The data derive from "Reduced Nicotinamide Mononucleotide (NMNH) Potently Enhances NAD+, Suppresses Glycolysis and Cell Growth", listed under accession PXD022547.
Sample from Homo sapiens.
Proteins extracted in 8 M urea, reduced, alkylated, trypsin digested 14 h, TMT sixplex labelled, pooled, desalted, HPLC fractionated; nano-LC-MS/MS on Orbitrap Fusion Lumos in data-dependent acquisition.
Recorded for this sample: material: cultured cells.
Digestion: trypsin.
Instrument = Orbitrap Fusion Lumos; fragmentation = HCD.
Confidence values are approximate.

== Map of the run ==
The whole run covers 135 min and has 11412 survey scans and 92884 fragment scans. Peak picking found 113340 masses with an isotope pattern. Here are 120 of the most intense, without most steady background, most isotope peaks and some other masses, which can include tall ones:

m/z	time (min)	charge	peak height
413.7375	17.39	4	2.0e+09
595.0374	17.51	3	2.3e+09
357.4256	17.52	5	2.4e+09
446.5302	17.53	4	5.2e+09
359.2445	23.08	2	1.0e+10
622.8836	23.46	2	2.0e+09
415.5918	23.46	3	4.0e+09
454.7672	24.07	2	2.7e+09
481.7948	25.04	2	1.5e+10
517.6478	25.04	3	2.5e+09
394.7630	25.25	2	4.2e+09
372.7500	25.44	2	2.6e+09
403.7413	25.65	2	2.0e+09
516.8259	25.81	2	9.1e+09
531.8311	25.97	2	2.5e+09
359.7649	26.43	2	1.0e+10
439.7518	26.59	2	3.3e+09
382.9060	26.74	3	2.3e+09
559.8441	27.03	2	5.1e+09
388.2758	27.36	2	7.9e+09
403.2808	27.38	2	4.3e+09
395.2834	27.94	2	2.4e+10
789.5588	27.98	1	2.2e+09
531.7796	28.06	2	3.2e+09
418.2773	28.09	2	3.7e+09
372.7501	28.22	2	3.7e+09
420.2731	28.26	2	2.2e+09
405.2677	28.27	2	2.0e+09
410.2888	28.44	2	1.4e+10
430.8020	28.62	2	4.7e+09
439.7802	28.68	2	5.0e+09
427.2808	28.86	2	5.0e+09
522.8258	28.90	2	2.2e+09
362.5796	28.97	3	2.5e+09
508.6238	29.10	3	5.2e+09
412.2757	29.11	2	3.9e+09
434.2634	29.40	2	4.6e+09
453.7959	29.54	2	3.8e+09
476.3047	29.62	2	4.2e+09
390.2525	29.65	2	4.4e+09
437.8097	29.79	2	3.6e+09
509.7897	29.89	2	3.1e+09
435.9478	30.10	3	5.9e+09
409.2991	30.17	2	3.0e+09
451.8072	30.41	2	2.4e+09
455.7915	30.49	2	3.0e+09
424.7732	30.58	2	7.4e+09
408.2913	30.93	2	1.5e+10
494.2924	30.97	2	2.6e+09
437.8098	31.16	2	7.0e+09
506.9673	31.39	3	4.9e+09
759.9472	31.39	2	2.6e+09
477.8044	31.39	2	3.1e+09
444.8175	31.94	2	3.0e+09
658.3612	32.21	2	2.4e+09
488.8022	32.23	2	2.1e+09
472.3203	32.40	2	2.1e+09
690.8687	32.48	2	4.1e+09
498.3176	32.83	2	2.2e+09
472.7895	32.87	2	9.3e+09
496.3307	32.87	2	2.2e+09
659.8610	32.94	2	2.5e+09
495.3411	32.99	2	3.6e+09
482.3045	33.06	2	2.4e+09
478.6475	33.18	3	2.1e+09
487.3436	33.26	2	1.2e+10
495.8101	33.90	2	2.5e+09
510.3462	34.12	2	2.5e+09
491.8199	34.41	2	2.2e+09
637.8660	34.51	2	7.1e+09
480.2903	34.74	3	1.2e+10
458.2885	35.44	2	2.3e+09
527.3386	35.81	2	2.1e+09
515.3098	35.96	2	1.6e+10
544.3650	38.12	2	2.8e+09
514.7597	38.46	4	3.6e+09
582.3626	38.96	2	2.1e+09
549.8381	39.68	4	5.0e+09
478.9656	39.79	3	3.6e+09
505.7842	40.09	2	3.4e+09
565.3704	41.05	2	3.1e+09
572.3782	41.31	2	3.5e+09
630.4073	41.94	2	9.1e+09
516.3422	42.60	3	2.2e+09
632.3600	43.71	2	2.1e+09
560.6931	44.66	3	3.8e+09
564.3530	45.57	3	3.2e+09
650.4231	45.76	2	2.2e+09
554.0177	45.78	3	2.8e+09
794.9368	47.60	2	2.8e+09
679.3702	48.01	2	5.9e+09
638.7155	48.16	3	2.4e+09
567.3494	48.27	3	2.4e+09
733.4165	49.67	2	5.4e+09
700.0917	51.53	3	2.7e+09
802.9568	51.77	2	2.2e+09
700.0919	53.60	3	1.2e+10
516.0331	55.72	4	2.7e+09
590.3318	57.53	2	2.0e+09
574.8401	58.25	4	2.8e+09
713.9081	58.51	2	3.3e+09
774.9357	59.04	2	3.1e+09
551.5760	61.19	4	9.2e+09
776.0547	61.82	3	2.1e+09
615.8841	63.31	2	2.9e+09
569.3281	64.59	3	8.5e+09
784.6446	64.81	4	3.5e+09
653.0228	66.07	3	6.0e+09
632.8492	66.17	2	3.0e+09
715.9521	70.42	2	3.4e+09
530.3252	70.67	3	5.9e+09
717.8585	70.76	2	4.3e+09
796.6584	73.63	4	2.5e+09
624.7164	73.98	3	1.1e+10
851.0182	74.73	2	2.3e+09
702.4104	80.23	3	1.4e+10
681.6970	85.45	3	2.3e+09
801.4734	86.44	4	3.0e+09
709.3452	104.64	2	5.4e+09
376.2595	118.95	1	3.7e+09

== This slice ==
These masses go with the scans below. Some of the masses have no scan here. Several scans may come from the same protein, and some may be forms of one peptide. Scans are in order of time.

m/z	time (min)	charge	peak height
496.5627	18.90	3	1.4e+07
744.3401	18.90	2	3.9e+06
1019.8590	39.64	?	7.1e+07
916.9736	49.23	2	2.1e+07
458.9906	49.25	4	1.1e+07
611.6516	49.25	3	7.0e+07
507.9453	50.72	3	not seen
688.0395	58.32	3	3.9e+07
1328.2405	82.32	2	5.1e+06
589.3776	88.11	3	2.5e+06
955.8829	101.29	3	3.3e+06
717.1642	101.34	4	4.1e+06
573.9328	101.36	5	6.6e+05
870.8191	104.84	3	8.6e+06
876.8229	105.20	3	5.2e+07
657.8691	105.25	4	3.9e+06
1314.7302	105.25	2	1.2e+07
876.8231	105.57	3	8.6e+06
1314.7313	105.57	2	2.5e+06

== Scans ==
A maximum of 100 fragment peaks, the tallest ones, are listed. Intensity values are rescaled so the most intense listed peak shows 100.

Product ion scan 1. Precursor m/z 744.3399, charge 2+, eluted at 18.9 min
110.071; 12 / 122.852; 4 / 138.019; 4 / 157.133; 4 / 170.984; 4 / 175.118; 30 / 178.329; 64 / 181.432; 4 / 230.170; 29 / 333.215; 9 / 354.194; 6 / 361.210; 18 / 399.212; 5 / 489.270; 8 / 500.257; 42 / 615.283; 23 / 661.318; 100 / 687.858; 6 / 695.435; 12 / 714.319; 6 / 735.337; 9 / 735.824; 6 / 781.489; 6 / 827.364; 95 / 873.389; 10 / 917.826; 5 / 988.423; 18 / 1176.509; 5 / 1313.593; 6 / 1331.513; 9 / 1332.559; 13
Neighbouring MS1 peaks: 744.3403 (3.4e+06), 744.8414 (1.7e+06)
Assignments: {"110.07": "imm(H)", "175.12": "y1", "230.17": "cleaved tag", "333.22": "a1", "361.21": "b1", "399.21": "y3", "489.27": "b2", "500.26": "y4", "615.28": "y5", "661.32": "b4", "735.34": "p-H2O++", "735.82": "p-NH3++", "827.36": "y7", "873.39": "b6", "988.42": "b7", "1176.51": "b9"}
First choice: [+229.1629]-MQGDPDDTSHR
How sure: 99%
Protein: E3 ubiquitin-protein ligase ZNF598 (ZNF598, Q86UK7)

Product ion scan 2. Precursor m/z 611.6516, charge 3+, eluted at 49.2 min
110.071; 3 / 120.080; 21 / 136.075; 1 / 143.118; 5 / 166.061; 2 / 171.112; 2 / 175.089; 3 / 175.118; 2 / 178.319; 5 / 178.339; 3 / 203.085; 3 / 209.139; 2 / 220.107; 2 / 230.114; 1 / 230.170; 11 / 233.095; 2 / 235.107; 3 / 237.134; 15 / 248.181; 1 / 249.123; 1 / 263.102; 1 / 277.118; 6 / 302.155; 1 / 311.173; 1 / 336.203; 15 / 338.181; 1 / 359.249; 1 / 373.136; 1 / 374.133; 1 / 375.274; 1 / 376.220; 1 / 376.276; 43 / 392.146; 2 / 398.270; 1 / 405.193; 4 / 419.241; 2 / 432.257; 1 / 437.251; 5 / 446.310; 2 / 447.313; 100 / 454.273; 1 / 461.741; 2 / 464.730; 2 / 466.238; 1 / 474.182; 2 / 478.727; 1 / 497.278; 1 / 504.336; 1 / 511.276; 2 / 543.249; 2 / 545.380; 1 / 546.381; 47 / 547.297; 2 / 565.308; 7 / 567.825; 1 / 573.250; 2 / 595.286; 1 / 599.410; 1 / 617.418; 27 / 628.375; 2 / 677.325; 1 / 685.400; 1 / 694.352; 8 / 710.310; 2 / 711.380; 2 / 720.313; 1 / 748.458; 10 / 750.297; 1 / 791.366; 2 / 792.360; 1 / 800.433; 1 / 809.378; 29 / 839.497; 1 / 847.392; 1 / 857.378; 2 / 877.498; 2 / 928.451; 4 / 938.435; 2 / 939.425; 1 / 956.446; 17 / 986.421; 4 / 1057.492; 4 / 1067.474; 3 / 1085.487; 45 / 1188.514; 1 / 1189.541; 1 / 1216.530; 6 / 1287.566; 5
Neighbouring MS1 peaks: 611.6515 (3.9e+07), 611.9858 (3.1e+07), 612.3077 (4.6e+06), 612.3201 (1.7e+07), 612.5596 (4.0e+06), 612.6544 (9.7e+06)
Assignments: {"110.07": "imm(H)", "120.08": "imm(F)", "143.12": "int. AV-CO", "171.11": "int. AV", "175.09": "int. MA-CO", "203.09": "int. MA", "209.14": "a2", "230.11": "int. TQ", "230.17": "cleaved tag", "235.11": "int. DF-CO", "237.13": "b2", "249.12": "int. FE-CO", "263.10": "int. DF", "277.12": "int. FE", "302.16": "int. MAV", "336.20": "b3", "338.18": "int. HVT", "359.25": "y1-NH3", "373.14": "int. QED", "374.13": "int. EDF-H2O", "376.28": "y1", "392.15": "int. EDF", "405.19": "b7++", "419.24": "b4-H2O", "437.25": "b4", "447.31": "y2", "466.24": "int. HVTQ", "474.18": "int. TQED", "478.73": "b8++", "543.25": "b9++", "546.38": "y3", "547.30": "b5-H2O", "565.31": "b5", "599.41": "y4-H2O", "617.42": "y4", "677.33": "b6-NH3", "694.35": "b6", "748.46": "y5", "791.37": "b7-H2O", "792.36": "b7-NH3", "809.38": "b7", "877.50": "y6", "928.45": "a8", "938.44": "b8-H2O", "939.43": "b8-NH3", "956.45": "b8", "1057.49": "a9", "1067.47": "b9-H2O", "1085.49": "b9", "1216.53": "b10", "1287.57": "b11"}
First choice: VHVTQEDFEMAVAK[+229.1629]
How sure: 99%
Protein: 26S proteasome regulatory subunit 8 (PSMC5, P62195)

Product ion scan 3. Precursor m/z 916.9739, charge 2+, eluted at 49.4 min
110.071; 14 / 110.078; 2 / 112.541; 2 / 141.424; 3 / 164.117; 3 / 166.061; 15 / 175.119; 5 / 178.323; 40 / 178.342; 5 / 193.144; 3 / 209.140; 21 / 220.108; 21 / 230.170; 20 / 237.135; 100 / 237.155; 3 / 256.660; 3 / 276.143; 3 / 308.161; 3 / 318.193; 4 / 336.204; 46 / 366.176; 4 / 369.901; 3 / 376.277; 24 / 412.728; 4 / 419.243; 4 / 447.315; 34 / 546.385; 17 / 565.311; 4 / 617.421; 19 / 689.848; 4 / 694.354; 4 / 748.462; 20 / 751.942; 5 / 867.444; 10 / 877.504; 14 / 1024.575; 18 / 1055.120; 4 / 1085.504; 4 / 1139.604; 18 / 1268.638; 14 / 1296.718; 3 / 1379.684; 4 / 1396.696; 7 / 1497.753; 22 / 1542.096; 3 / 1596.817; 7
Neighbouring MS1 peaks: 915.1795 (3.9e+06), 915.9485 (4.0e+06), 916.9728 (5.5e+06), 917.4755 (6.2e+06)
The same neutral mass as scan 2, at another charge and at about the same time. Recurring here: that scan's b6, b9, y1, y2, y3, y4, y5 and y6.
Assignments: {"110.07": "imm(H)", "209.14": "a2", "230.17": "cleaved tag", "237.14": "b2", "318.19": "b3-H2O", "336.20": "b3", "376.28": "y1", "419.24": "b4-H2O", "447.32": "y2", "546.39": "y3", "565.31": "b5", "617.42": "y4", "689.85": "y10-H2O++", "694.35": "b6", "748.46": "y5", "867.44": "y13++", "877.50": "y6", "1024.58": "y7", "1085.50": "b9", "1139.60": "y8", "1268.64": "y9", "1379.68": "y10-NH3", "1396.70": "y10", "1497.75": "y11", "1596.82": "y12"}
First choice: VHVTQEDFEMAVAK[+229.1629]
How sure: 99%
Protein: 26S proteasome regulatory subunit 8 (PSMC5, P62195)

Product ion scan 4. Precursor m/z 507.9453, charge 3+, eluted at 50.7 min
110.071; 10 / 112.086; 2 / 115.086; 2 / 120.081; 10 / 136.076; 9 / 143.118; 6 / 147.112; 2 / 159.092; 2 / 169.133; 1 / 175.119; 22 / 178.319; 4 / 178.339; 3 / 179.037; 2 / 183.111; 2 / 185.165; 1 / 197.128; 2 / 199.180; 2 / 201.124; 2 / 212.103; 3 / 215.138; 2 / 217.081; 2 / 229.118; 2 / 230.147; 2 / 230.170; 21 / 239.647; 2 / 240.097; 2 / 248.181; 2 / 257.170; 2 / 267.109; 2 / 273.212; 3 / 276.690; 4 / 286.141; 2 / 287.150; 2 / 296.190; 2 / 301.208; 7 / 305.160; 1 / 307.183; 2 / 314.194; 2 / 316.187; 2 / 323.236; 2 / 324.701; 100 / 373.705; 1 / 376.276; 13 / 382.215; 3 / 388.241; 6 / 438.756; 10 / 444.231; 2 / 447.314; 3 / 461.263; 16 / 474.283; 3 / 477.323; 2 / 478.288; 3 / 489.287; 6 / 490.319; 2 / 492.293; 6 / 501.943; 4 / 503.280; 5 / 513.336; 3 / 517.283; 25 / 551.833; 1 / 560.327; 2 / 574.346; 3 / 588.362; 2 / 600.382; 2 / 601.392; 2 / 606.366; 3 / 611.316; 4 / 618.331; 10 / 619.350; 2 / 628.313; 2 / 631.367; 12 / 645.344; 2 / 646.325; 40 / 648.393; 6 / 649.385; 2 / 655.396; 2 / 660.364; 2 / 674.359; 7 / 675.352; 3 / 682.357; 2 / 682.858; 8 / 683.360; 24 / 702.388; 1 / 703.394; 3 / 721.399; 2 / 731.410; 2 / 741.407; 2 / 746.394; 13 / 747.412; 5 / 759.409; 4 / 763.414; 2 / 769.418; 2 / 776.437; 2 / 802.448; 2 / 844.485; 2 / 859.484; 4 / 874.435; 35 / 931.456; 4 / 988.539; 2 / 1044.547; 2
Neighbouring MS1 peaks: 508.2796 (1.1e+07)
Assignments: {"112.09": "imm(R-NH3)", "120.08": "imm(F)", "175.12": "y1", "201.12": "int. LD-CO", "217.08": "int. SE", "229.12": "int. LD", "230.17": "cleaved tag", "239.65": "y3++", "273.21": "a1", "286.14": "int. LDG", "296.19": "y4++", "301.21": "b1", "314.19": "y2-NH3", "316.19": "y5-NH3++", "324.70": "y5++", "373.71": "y6-NH3++", "382.22": "y6++", "388.24": "b2", "438.76": "y7++", "461.26": "y3-NH3", "474.28": "int. GLFR", "478.29": "y3", "489.29": "a3", "501.94": "p-H2O+++", "503.28": "y8++", "517.28": "b3", "574.35": "y4-NH3", "611.32": "y10++", "618.33": "a4", "628.31": "b4-H2O", "631.37": "y5-NH3", "646.33": "b4", "648.39": "y5", "674.36": "b10++", "731.41": "a5", "746.39": "y6-NH3", "759.41": "b5", "859.48": "y7-NH3", "874.44": "b6", "931.46": "b7", "1044.55": "b8"}
First choice: [+229.1629]-ASEELDGLFRR
How sure: 99%
Protein: Myocyte-specific enhancer factor 2D (MEF2D, Q14814)

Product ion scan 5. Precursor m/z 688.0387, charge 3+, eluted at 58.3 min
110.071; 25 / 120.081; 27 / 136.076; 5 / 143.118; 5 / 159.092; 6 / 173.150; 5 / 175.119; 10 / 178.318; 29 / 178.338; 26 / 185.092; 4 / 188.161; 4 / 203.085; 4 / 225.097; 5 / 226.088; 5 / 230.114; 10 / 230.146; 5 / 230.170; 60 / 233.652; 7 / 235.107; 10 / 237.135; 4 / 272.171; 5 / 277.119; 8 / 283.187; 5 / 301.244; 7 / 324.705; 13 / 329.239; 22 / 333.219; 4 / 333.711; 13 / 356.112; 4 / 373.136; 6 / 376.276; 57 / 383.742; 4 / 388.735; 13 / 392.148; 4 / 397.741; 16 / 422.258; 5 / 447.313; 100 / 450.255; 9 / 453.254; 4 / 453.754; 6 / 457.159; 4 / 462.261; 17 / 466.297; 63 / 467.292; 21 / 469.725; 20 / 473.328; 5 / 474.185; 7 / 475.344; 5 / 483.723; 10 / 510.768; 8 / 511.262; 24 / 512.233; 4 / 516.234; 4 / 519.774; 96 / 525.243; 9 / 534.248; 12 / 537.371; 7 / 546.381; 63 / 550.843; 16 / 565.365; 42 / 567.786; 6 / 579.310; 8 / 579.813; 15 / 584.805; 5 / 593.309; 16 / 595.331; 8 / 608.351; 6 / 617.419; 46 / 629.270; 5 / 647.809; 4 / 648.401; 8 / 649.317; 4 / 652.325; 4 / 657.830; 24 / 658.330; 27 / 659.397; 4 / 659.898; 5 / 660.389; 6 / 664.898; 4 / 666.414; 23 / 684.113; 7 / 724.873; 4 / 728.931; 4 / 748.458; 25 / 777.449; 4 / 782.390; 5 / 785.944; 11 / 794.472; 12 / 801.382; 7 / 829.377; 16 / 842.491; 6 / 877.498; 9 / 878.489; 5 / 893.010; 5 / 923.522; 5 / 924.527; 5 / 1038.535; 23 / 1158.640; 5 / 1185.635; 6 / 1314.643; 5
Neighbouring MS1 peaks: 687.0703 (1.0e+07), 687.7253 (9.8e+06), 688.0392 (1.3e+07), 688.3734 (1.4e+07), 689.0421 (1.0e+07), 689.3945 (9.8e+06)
Compared with scan 3, this peptide measures about 229.16 Da heavier. The peaks in common include scan 3's y1, y2, y3, y4, y5 and y6. Shifted by that mass: that scan's b2 to 466.30, b3 to 565.37, b5 to 794.47, b6 to 923.52, b9 to 1314.64.
Assignments: {"110.07": "imm(H)", "120.08": "imm(F)", "203.09": "int. MA", "230.11": "int. TQ", "230.17": "cleaved tag", "233.65": "b2++", "237.14": "int. HV", "277.12": "int. FE", "283.19": "b3++", "301.24": "a1", "324.71": "b4-H2O++", "329.24": "b1", "333.71": "b4++", "373.14": "int. QED", "376.28": "y1", "388.74": "b5-H2O++", "392.15": "int. EDF", "397.74": "b5++", "447.31": "y2", "453.25": "b6-H2O++", "462.26": "b6++", "466.30": "b2", "474.19": "int. TQED", "510.77": "b7-H2O++", "511.26": "b7-NH3++", "519.77": "b7++", "537.37": "a3", "546.38": "y3", "565.37": "b3", "593.31": "b8++", "617.42": "y4", "648.40": "b4-H2O", "649.32": "b9-NH3++", "657.83": "b9++", "658.33": "b9++ isotope", "666.41": "b4", "748.46": "y5", "777.45": "b5-NH3", "794.47": "b5", "877.50": "y6", "923.52": "b6", "924.53": "b6 isotope", "1038.54": "b7", "1314.64": "b9"}
First choice: [+229.1629]-VHVTQEDFEMAVAK[+229.1629]
How sure: 99%
Protein: 26S proteasome regulatory subunit 8 (PSMC5, P62195)

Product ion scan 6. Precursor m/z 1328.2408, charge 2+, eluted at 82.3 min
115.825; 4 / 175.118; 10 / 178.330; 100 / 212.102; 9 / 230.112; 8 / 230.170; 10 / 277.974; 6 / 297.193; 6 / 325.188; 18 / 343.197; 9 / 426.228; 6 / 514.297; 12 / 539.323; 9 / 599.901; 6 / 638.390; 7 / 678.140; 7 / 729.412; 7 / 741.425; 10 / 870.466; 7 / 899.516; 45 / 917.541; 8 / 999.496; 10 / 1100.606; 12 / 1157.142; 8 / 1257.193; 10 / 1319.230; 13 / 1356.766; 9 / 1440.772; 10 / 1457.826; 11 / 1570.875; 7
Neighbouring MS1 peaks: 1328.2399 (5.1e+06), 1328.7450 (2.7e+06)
Assignments: no ion series assigned
First choice: not identified

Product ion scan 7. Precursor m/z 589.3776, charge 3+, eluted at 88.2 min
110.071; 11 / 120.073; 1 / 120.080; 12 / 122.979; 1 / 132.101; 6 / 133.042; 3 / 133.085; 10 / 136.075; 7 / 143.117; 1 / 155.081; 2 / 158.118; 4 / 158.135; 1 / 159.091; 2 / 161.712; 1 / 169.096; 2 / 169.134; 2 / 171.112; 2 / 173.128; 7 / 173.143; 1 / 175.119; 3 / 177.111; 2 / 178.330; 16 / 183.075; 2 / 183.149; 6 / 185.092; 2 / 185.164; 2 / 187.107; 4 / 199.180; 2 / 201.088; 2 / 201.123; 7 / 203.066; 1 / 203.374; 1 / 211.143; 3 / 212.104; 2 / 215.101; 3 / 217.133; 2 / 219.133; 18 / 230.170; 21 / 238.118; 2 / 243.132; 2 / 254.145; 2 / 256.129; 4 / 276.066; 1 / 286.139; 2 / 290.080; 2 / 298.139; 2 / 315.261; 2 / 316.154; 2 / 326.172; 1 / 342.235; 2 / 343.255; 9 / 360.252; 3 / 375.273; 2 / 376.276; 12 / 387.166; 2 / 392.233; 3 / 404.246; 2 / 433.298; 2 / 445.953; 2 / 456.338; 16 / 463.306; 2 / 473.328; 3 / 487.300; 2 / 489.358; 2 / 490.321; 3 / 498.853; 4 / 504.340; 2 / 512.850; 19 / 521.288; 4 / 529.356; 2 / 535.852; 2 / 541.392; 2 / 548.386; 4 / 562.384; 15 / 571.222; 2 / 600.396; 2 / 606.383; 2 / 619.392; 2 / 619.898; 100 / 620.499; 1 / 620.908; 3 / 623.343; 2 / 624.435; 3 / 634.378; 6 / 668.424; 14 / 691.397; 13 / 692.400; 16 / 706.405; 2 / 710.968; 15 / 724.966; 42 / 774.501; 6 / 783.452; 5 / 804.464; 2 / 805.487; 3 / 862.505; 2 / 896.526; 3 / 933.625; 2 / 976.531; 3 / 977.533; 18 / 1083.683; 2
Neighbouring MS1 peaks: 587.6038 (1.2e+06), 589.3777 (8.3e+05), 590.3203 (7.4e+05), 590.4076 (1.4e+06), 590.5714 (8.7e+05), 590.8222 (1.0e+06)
Assignments: {"132.10": "y1", "169.10": "int. VS-H2O", "183.15": "int. LP-CO", "187.11": "int. VS", "201.12": "y2-H2O", "211.14": "int. LP", "212.10": "int. PN", "215.10": "int. VD", "219.13": "y2", "230.17": "cleaved tag", "315.26": "a1", "326.17": "int. DPL", "343.26": "b1", "456.34": "b2", "504.34": "b5-NH3++", "512.85": "b5++", "562.38": "b6++", "619.90": "b7++", "668.42": "b8++", "724.97": "b9++", "774.50": "b10++", "783.45": "int. PNK[+229.1629]VD"}
First choice: [+229.1629]-ILPNK[+229.1629]VDPLVSL
How sure: 99%
Protein: 26S proteasome regulatory subunit 8 (PSMC5, P62195)

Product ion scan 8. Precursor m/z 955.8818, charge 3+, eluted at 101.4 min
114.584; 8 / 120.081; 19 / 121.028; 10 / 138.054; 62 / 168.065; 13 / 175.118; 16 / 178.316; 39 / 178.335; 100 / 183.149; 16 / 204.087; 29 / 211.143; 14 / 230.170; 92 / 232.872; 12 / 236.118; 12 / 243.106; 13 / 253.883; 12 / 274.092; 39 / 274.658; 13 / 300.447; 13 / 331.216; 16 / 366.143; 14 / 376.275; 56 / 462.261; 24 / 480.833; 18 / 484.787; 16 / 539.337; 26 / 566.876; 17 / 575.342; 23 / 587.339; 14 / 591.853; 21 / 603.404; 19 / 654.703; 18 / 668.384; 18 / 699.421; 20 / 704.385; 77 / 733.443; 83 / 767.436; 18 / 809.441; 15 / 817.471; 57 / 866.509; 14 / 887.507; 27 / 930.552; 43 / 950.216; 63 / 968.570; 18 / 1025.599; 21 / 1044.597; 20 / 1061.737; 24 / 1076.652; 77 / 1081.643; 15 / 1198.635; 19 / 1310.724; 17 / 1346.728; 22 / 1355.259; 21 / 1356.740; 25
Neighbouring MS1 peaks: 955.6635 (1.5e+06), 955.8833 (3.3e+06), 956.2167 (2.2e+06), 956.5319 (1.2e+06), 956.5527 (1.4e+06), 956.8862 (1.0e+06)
Assignments: {"120.08": "imm(F)", "230.17": "cleaved tag", "331.22": "b1", "376.28": "y1", "462.26": "b2", "480.83": "y4++", "566.88": "y6++", "575.34": "b3", "603.40": "y3", "704.39": "b4", "733.44": "y9++", "817.47": "b5", "930.55": "b6", "950.22": "p-NH3+++", "1044.60": "b7", "1081.64": "y15++"}
First choice: [+229.1629]-TMLELLNQLDGFEATK[+229.1629]NIK[+229.1629]
How sure: 99%
Protein: 26S proteasome regulatory subunit 8 (PSMC5, P62195)

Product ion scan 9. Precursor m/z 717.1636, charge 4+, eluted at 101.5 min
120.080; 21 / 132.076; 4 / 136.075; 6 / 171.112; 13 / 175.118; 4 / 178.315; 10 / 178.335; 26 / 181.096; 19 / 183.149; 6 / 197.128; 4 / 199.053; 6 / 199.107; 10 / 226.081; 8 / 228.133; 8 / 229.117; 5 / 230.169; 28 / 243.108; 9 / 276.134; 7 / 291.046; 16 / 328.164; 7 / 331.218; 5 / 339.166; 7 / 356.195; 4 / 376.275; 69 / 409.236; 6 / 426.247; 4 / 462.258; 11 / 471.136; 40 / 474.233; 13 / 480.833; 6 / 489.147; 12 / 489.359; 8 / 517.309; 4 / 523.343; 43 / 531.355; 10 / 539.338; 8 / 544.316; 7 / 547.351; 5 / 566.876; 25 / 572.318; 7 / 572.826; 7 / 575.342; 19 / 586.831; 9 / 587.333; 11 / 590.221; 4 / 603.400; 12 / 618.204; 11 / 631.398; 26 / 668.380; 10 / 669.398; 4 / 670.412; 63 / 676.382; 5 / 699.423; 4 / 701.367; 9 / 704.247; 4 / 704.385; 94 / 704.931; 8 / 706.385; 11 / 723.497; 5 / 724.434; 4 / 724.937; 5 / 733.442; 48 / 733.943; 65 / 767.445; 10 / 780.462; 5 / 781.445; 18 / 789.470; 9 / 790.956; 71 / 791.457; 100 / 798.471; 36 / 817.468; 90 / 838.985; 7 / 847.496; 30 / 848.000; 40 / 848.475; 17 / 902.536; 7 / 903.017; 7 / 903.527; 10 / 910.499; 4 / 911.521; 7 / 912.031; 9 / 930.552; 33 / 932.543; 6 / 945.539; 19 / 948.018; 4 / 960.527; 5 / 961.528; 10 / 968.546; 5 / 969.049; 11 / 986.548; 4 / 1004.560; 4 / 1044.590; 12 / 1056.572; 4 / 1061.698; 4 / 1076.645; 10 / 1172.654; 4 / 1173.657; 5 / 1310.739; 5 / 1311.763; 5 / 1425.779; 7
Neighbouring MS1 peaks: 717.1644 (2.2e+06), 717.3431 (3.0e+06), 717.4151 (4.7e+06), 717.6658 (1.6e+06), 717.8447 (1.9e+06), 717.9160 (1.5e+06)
Same neutral mass as scan 8, in a different charge state and at about the same time. Recurring here: that scan's b5, b6, b7, y1, y3, y4++, y6++ and y9++.
Assignments: {"120.08": "imm(F)", "228.13": "int. LN", "229.12": "int. LD", "230.17": "cleaved tag", "243.11": "int. NQ", "331.22": "b1", "356.20": "int. LNQ", "376.28": "y1", "462.26": "b2", "480.83": "y4++", "489.36": "y2", "531.36": "y5++", "547.35": "a3", "566.88": "y6++", "575.34": "b3", "603.40": "y3", "631.40": "y7++", "704.39": "b4", "704.93": "y8++", "724.43": "y9-H2O++", "724.94": "y9-H2O++ isotope", "733.44": "y9++", "733.94": "y9++ isotope", "789.47": "a5", "790.96": "y10++", "791.46": "y10++ isotope", "817.47": "b5", "838.99": "y11-NH3++", "847.50": "y11++", "848.00": "y11++ isotope", "903.02": "y12-NH3++", "911.52": "y12++", "912.03": "y12++ isotope", "930.55": "b6", "968.55": "y13++", "969.05": "y13++ isotope", "1044.59": "b7", "1061.70": "y5", "1172.65": "b8", "1173.66": "b8 isotope"}
First choice: [+229.1629]-TMLELLNQLDGFEATK[+229.1629]NIK[+229.1629]
How sure: 99%
Protein: 26S proteasome regulatory subunit 8 (PSMC5, P62195)

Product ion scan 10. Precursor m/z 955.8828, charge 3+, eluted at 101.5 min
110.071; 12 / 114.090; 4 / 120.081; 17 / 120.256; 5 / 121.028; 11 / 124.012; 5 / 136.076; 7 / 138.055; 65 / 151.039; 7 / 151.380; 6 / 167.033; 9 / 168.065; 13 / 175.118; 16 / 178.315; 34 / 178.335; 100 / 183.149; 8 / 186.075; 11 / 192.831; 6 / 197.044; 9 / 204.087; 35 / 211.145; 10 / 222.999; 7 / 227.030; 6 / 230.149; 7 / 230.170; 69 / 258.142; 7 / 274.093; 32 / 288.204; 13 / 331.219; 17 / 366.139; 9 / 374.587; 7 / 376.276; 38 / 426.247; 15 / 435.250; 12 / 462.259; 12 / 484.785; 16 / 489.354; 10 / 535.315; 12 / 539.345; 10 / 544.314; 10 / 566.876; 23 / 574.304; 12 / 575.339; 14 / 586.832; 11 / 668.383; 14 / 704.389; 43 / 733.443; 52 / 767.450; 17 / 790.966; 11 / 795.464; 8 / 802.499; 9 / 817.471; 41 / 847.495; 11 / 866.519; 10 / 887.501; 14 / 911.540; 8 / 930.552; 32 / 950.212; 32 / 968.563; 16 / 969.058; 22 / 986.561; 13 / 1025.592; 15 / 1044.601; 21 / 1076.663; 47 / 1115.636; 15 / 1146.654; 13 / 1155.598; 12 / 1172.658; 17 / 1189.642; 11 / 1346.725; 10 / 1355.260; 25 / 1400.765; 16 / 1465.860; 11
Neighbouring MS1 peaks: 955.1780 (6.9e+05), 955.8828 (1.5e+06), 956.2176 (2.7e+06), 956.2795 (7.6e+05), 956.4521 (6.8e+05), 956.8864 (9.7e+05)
Same neutral mass as scan 9, at another charge and at about the same time. Recurring here: scan 9's y1, y2, y6++, y9++, y10++, y11++, y12++ and y13++.
Assignments: {"120.08": "imm(F)", "230.17": "cleaved tag", "331.22": "b1", "376.28": "y1", "462.26": "b2", "489.35": "y2", "566.88": "y6++", "575.34": "b3", "704.39": "b4", "733.44": "y9++", "790.97": "y10++", "817.47": "b5", "847.50": "y11++", "911.54": "y12++", "930.55": "b6", "950.21": "p-NH3+++", "968.56": "y13++", "969.06": "y13++ isotope", "1044.60": "b7", "1172.66": "b8", "1400.77": "b10", "1465.86": "y9"}
First choice: [+229.1629]-TMLELLNQLDGFEATK[+229.1629]NIK[+229.1629]
How sure: 99%
Protein: 26S proteasome regulatory subunit 8 (PSMC5, P62195)

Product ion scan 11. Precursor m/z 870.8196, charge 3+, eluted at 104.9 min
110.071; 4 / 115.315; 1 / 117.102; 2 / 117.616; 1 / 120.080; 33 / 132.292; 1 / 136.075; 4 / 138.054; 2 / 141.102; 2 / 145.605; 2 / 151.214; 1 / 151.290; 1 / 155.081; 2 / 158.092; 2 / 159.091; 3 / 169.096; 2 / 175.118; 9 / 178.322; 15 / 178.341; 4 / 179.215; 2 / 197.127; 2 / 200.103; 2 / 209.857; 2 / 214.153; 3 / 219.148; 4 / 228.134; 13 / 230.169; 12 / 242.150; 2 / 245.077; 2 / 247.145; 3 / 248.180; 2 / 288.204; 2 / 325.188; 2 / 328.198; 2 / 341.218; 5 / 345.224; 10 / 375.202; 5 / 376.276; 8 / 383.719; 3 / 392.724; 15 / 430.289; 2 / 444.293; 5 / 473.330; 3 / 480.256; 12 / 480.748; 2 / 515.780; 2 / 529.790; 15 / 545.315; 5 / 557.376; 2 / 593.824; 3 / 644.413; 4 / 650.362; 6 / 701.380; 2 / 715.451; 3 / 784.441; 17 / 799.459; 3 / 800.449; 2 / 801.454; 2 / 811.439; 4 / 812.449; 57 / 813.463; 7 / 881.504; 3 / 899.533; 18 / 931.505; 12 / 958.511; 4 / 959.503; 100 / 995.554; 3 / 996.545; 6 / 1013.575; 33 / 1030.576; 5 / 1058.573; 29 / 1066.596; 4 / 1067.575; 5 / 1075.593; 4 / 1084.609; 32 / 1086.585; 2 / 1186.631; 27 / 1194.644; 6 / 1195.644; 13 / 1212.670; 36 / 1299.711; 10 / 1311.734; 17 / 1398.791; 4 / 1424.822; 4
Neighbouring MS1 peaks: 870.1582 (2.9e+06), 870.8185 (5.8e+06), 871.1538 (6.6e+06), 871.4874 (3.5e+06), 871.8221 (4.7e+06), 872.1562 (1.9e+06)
Assignments: {"120.08": "imm(F)", "141.10": "int. PA-CO", "158.09": "y1-NH3", "169.10": "int. PA", "175.12": "y1", "200.10": "int. QA", "214.15": "int. QL-CO", "219.15": "int. FV-CO", "228.13": "int. VQ", "230.17": "cleaved tag", "242.15": "int. QL", "247.15": "int. FV", "288.20": "y2", "328.20": "y3-NH3", "341.22": "int. VQL", "345.22": "y3", "375.20": "int. FVQ", "430.29": "b2", "444.29": "y4", "545.32": "b3", "557.38": "y5", "644.41": "y6", "715.45": "y7", "899.53": "y9", "931.51": "a7", "959.50": "b7", "995.55": "y10-H2O", "996.55": "y10-NH3", "1013.58": "y10", "1030.58": "a8", "1058.57": "b8", "1066.60": "y11-H2O", "1067.58": "y11-NH3", "1084.61": "y11", "1186.63": "b9", "1194.64": "y12-H2O", "1195.64": "y12-NH3", "1212.67": "y12", "1299.71": "b10", "1311.73": "y13", "1398.79": "b11", "1424.82": "y14"}
First choice: [+229.1629]-SIDN[-17.0265]GIFVQLVQANSPASLVGLR
How sure: 70%
Protein: Syntenin-1 (SDCBP, O00560), if the peptide is right

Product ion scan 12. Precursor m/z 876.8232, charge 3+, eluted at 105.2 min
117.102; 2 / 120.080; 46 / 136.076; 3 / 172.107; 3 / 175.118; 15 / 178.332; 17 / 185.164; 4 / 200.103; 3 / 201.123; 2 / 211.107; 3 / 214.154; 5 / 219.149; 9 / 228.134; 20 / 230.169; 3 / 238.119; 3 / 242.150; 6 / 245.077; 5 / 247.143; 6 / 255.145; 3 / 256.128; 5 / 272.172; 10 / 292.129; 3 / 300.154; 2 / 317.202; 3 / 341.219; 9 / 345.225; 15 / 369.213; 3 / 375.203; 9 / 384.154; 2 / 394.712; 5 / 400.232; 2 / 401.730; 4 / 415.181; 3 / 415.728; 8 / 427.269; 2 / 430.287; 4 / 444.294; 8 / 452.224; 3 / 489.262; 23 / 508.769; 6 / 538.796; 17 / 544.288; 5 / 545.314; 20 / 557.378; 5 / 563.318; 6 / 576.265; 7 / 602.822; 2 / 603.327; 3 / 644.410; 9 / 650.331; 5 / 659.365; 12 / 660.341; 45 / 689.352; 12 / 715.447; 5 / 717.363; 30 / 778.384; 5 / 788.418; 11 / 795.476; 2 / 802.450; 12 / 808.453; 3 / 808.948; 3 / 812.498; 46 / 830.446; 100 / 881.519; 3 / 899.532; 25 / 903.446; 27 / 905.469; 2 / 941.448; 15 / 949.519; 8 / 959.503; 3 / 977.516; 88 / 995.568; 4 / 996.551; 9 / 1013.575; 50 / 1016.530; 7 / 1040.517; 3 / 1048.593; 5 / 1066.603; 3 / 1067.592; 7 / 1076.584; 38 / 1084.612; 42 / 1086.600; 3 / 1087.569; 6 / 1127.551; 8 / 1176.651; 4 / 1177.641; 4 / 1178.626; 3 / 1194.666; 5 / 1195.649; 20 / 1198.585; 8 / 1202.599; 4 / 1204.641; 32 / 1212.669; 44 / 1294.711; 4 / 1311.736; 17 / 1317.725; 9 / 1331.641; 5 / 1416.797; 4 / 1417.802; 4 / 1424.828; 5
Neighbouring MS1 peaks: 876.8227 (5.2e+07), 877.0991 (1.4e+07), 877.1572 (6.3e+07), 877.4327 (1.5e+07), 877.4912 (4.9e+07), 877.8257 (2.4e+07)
Assignments: {"120.08": "imm(F)", "172.11": "int. QA-CO", "175.12": "y1", "200.10": "int. QA", "201.12": "int. SL", "214.15": "int. QL-CO", "219.15": "int. FV-CO", "228.13": "int. VQ", "230.17": "cleaved tag", "238.12": "int. SPA-H2O", "242.15": "int. QL", "247.14": "int. FV", "256.13": "int. SPA", "317.20": "b1", "341.22": "int. VQL", "345.23": "y3", "369.21": "int. PASL", "375.20": "int. FVQ", "427.27": "y4-NH3", "430.29": "b2", "444.29": "y4", "545.31": "b3", "557.38": "y5", "644.41": "y6", "660.34": "b4", "715.45": "y7", "717.36": "b5", "795.48": "y8-NH3", "802.45": "a6", "812.50": "y8", "830.45": "b6", "881.52": "y9-H2O", "899.53": "y9", "949.52": "a7", "959.50": "b7-H2O", "977.52": "b7", "995.57": "y10-H2O", "996.55": "y10-NH3", "1013.58": "y10", "1048.59": "a8", "1066.60": "y11-H2O", "1067.59": "y11-NH3", "1076.58": "b8", "1084.61": "y11", "1176.65": "a9", "1194.67": "y12-H2O", "1195.65": "y12-NH3", "1204.64": "b9", "1212.67": "y12", "1294.71": "y13-NH3", "1311.74": "y13", "1317.73": "b10", "1416.80": "b11", "1417.80": "b11 isotope", "1424.83": "y14"}
First choice: [+229.1629]-SIDN[+0.9840]GIFVQLVQANSPASLVGLR
How sure: 99%
Protein: Syntenin-1 (SDCBP, O00560)

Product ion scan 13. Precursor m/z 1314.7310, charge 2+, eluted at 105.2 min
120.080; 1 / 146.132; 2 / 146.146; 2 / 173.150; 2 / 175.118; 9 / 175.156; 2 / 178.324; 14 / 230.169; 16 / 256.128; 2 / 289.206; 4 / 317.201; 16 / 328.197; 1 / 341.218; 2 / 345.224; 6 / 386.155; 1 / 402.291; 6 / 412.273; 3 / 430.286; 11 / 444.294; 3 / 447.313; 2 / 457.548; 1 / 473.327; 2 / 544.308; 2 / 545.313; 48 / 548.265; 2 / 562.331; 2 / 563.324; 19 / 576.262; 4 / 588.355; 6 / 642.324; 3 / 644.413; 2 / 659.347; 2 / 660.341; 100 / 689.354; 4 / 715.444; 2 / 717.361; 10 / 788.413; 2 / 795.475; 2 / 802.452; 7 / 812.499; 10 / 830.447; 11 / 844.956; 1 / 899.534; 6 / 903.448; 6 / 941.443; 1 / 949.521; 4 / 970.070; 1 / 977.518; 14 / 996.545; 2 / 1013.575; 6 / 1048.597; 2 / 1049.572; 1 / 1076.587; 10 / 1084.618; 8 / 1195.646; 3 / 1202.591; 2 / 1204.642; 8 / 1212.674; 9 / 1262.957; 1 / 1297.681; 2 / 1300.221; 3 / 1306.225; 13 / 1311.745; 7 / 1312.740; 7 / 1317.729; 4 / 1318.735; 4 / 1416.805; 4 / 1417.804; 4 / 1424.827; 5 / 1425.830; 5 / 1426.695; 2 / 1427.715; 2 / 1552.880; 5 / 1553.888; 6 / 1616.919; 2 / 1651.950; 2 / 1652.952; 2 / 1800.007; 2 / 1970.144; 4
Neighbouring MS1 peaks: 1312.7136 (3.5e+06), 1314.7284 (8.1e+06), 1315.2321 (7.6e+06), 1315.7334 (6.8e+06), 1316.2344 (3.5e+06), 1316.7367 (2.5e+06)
The same neutral mass as scan 12, at another charge and at about the same time. The peaks in common include that scan's y7, y8, y9, y10, y11, y12, y13 and y14.
Assignments: {"120.08": "imm(F)", "175.12": "y1", "230.17": "cleaved tag", "256.13": "int. SPA", "289.21": "a1", "317.20": "b1", "328.20": "y3-NH3", "341.22": "int. VQL", "345.22": "y3", "402.29": "a2", "412.27": "b2-H2O", "430.29": "b2", "444.29": "y4", "545.31": "b3", "642.32": "b4-H2O", "644.41": "y6", "660.34": "b4", "715.44": "y7", "717.36": "b5", "795.48": "y8-NH3", "802.45": "a6", "812.50": "y8", "830.45": "b6", "899.53": "y9", "949.52": "a7", "977.52": "b7", "996.55": "y10-NH3", "1013.58": "y10", "1076.59": "b8", "1084.62": "y11", "1195.65": "y12-NH3", "1204.64": "b9", "1212.67": "y12", "1306.23": "p-NH3++", "1311.75": "y13", "1312.74": "y13 isotope", "1317.73": "b10", "1318.74": "b10 isotope", "1416.81": "b11", "1417.80": "b11 isotope", "1424.83": "y14", "1425.83": "y14 isotope", "1552.88": "y15", "1553.89": "y15 isotope", "1651.95": "y16", "1652.95": "y16 isotope"}
First choice: [+229.1629]-SIDN[+0.9840]GIFVQLVQANSPASLVGLR
How sure: 99%
Protein: Syntenin-1 (SDCBP, O00560)

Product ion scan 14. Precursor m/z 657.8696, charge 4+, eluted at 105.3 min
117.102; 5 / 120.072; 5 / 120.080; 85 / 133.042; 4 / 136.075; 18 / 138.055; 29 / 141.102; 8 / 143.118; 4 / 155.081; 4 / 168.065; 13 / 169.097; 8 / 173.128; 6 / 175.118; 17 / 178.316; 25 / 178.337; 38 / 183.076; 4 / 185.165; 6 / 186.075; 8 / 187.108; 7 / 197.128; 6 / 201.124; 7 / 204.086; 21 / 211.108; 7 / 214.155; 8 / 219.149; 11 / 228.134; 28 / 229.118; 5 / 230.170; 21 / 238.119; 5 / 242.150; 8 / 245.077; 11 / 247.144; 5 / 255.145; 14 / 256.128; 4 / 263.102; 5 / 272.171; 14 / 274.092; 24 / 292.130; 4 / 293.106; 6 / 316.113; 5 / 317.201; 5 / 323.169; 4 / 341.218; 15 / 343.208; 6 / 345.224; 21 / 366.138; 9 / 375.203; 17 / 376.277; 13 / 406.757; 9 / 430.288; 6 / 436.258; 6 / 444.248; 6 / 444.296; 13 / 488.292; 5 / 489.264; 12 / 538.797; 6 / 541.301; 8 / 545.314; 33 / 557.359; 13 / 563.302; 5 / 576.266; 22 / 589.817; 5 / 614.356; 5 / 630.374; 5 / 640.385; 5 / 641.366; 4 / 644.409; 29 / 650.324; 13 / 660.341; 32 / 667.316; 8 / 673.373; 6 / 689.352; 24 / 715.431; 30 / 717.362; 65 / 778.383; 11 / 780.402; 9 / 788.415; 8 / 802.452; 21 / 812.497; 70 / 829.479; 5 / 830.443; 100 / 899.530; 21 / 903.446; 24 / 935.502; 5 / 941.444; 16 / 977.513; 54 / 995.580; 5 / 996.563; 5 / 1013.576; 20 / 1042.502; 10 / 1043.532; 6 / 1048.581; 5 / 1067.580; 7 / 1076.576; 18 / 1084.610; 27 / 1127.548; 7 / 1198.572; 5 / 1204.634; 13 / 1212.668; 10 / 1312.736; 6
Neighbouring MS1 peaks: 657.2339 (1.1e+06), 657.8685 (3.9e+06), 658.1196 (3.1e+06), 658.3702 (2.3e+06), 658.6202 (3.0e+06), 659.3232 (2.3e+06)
The same neutral mass as scan 12, in a different charge state and at about the same time. Shared peaks include that scan's y3, y4, y6, y8, y9, y10, y11 and y12.
Assignments: {"120.08": "imm(F)", "141.10": "int. PA-CO", "169.10": "int. PA", "173.13": "int. SL-CO", "175.12": "y1", "201.12": "int. SL", "214.16": "int. QL-CO", "219.15": "int. FV-CO", "228.13": "int. VQ", "229.12": "int. ID", "230.17": "cleaved tag", "238.12": "int. SPA-H2O", "242.15": "int. QL", "247.14": "int. FV", "256.13": "int. SPA", "317.20": "b1", "341.22": "int. VQL", "345.22": "y3", "375.20": "int. FVQ", "406.76": "y8++", "430.29": "b2", "444.30": "y4", "545.31": "b3", "644.41": "y6", "660.34": "b4", "717.36": "b5", "802.45": "a6", "812.50": "y8", "830.44": "b6", "899.53": "y9", "977.51": "b7", "1013.58": "y10", "1048.58": "a8", "1067.58": "y11-NH3", "1076.58": "b8", "1084.61": "y11", "1204.63": "b9", "1212.67": "y12"}
First choice: [+229.1629]-SIDN[+0.9840]GIFVQLVQANSPASLVGLR
How sure: 99%
Protein: Syntenin-1 (SDCBP, O00560)

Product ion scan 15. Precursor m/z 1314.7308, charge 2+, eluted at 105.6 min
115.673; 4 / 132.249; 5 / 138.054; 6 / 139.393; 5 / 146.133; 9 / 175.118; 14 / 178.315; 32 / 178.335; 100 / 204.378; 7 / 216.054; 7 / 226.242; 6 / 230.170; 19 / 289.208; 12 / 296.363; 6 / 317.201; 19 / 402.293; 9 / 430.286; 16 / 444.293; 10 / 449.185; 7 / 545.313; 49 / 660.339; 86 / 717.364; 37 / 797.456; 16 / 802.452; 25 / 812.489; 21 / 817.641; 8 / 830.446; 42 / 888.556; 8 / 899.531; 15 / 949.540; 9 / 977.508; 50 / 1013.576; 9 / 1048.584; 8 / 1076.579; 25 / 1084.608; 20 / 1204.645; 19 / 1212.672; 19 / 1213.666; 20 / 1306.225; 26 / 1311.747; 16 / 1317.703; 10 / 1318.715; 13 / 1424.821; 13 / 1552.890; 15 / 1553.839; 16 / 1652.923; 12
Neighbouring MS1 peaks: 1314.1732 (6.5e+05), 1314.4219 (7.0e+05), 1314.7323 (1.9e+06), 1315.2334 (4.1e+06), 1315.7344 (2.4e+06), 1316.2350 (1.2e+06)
The same precursor as scan 13 and at about the same time. Shared peaks include scan 13's y8, y9, y10, y11, y12, y13, y14 and y15.
Assignments: {"175.12": "y1", "230.17": "cleaved tag", "289.21": "a1", "317.20": "b1", "402.29": "a2", "430.29": "b2", "444.29": "y4", "545.31": "b3", "660.34": "b4", "717.36": "b5", "802.45": "a6", "812.49": "y8", "830.45": "b6", "899.53": "y9", "977.51": "b7", "1013.58": "y10", "1048.58": "a8", "1076.58": "b8", "1084.61": "y11", "1204.65": "b9", "1212.67": "y12", "1213.67": "y12 isotope", "1306.23": "p-NH3++", "1311.75": "y13", "1317.70": "b10", "1318.72": "b10 isotope", "1424.82": "y14", "1552.89": "y15"}
First choice: [+229.1629]-SIDN[+0.9840]GIFVQLVQANSPASLVGLR
How sure: 99%
Protein: Syntenin-1 (SDCBP, O00560)

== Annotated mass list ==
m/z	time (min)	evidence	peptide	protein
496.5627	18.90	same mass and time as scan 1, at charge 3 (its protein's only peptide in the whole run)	[+229.1629]-MQGDPDDTSHR	ZNF598 (rests on one peptide)
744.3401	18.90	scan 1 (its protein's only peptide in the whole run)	[+229.1629]-MQGDPDDTSHR	ZNF598 (rests on one peptide)
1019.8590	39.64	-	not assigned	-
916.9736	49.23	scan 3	VHVTQEDFEMAVAK[+229.1629]	PSMC5
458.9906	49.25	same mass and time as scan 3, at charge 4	VHVTQEDFEMAVAK[+229.1629]	PSMC5
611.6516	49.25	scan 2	VHVTQEDFEMAVAK[+229.1629]	PSMC5
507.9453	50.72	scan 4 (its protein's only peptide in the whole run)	[+229.1629]-ASEELDGLFRR	MEF2D (rests on one peptide)
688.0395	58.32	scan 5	[+229.1629]-VHVTQEDFEMAVAK[+229.1629]	PSMC5
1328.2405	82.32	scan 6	not assigned	-
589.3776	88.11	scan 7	[+229.1629]-ILPNK[+229.1629]VDPLVSL	PSMC5
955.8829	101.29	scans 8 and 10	[+229.1629]-TMLELLNQLDGFEATK[+229.1629]NIK[+229.1629]	PSMC5
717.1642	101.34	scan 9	[+229.1629]-TMLELLNQLDGFEATK[+229.1629]NIK[+229.1629]	PSMC5
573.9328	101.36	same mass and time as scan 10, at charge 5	[+229.1629]-TMLELLNQLDGFEATK[+229.1629]NIK[+229.1629]	PSMC5
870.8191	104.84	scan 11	[+229.1629]-SIDN[-17.0265]GIFVQLVQANSPASLVGLR (uncertain)	SDCBP, if the peptide is right
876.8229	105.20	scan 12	[+229.1629]-SIDN[+0.9840]GIFVQLVQANSPASLVGLR	SDCBP
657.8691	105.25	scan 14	[+229.1629]-SIDN[+0.9840]GIFVQLVQANSPASLVGLR	SDCBP
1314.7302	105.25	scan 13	[+229.1629]-SIDN[+0.9840]GIFVQLVQANSPASLVGLR	SDCBP
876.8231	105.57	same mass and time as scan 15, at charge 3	[+229.1629]-SIDN[+0.9840]GIFVQLVQANSPASLVGLR	SDCBP
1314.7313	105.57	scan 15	[+229.1629]-SIDN[+0.9840]GIFVQLVQANSPASLVGLR	SDCBP

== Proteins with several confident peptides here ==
- Scans 2, 3, 5, 7, 8, 9 and 10: 3 peptides of 26S proteasome regulatory subunit 8 (PSMC5, P62195). These scans cover residues 126-137, 272-290 and 376-389 of its 406 residues.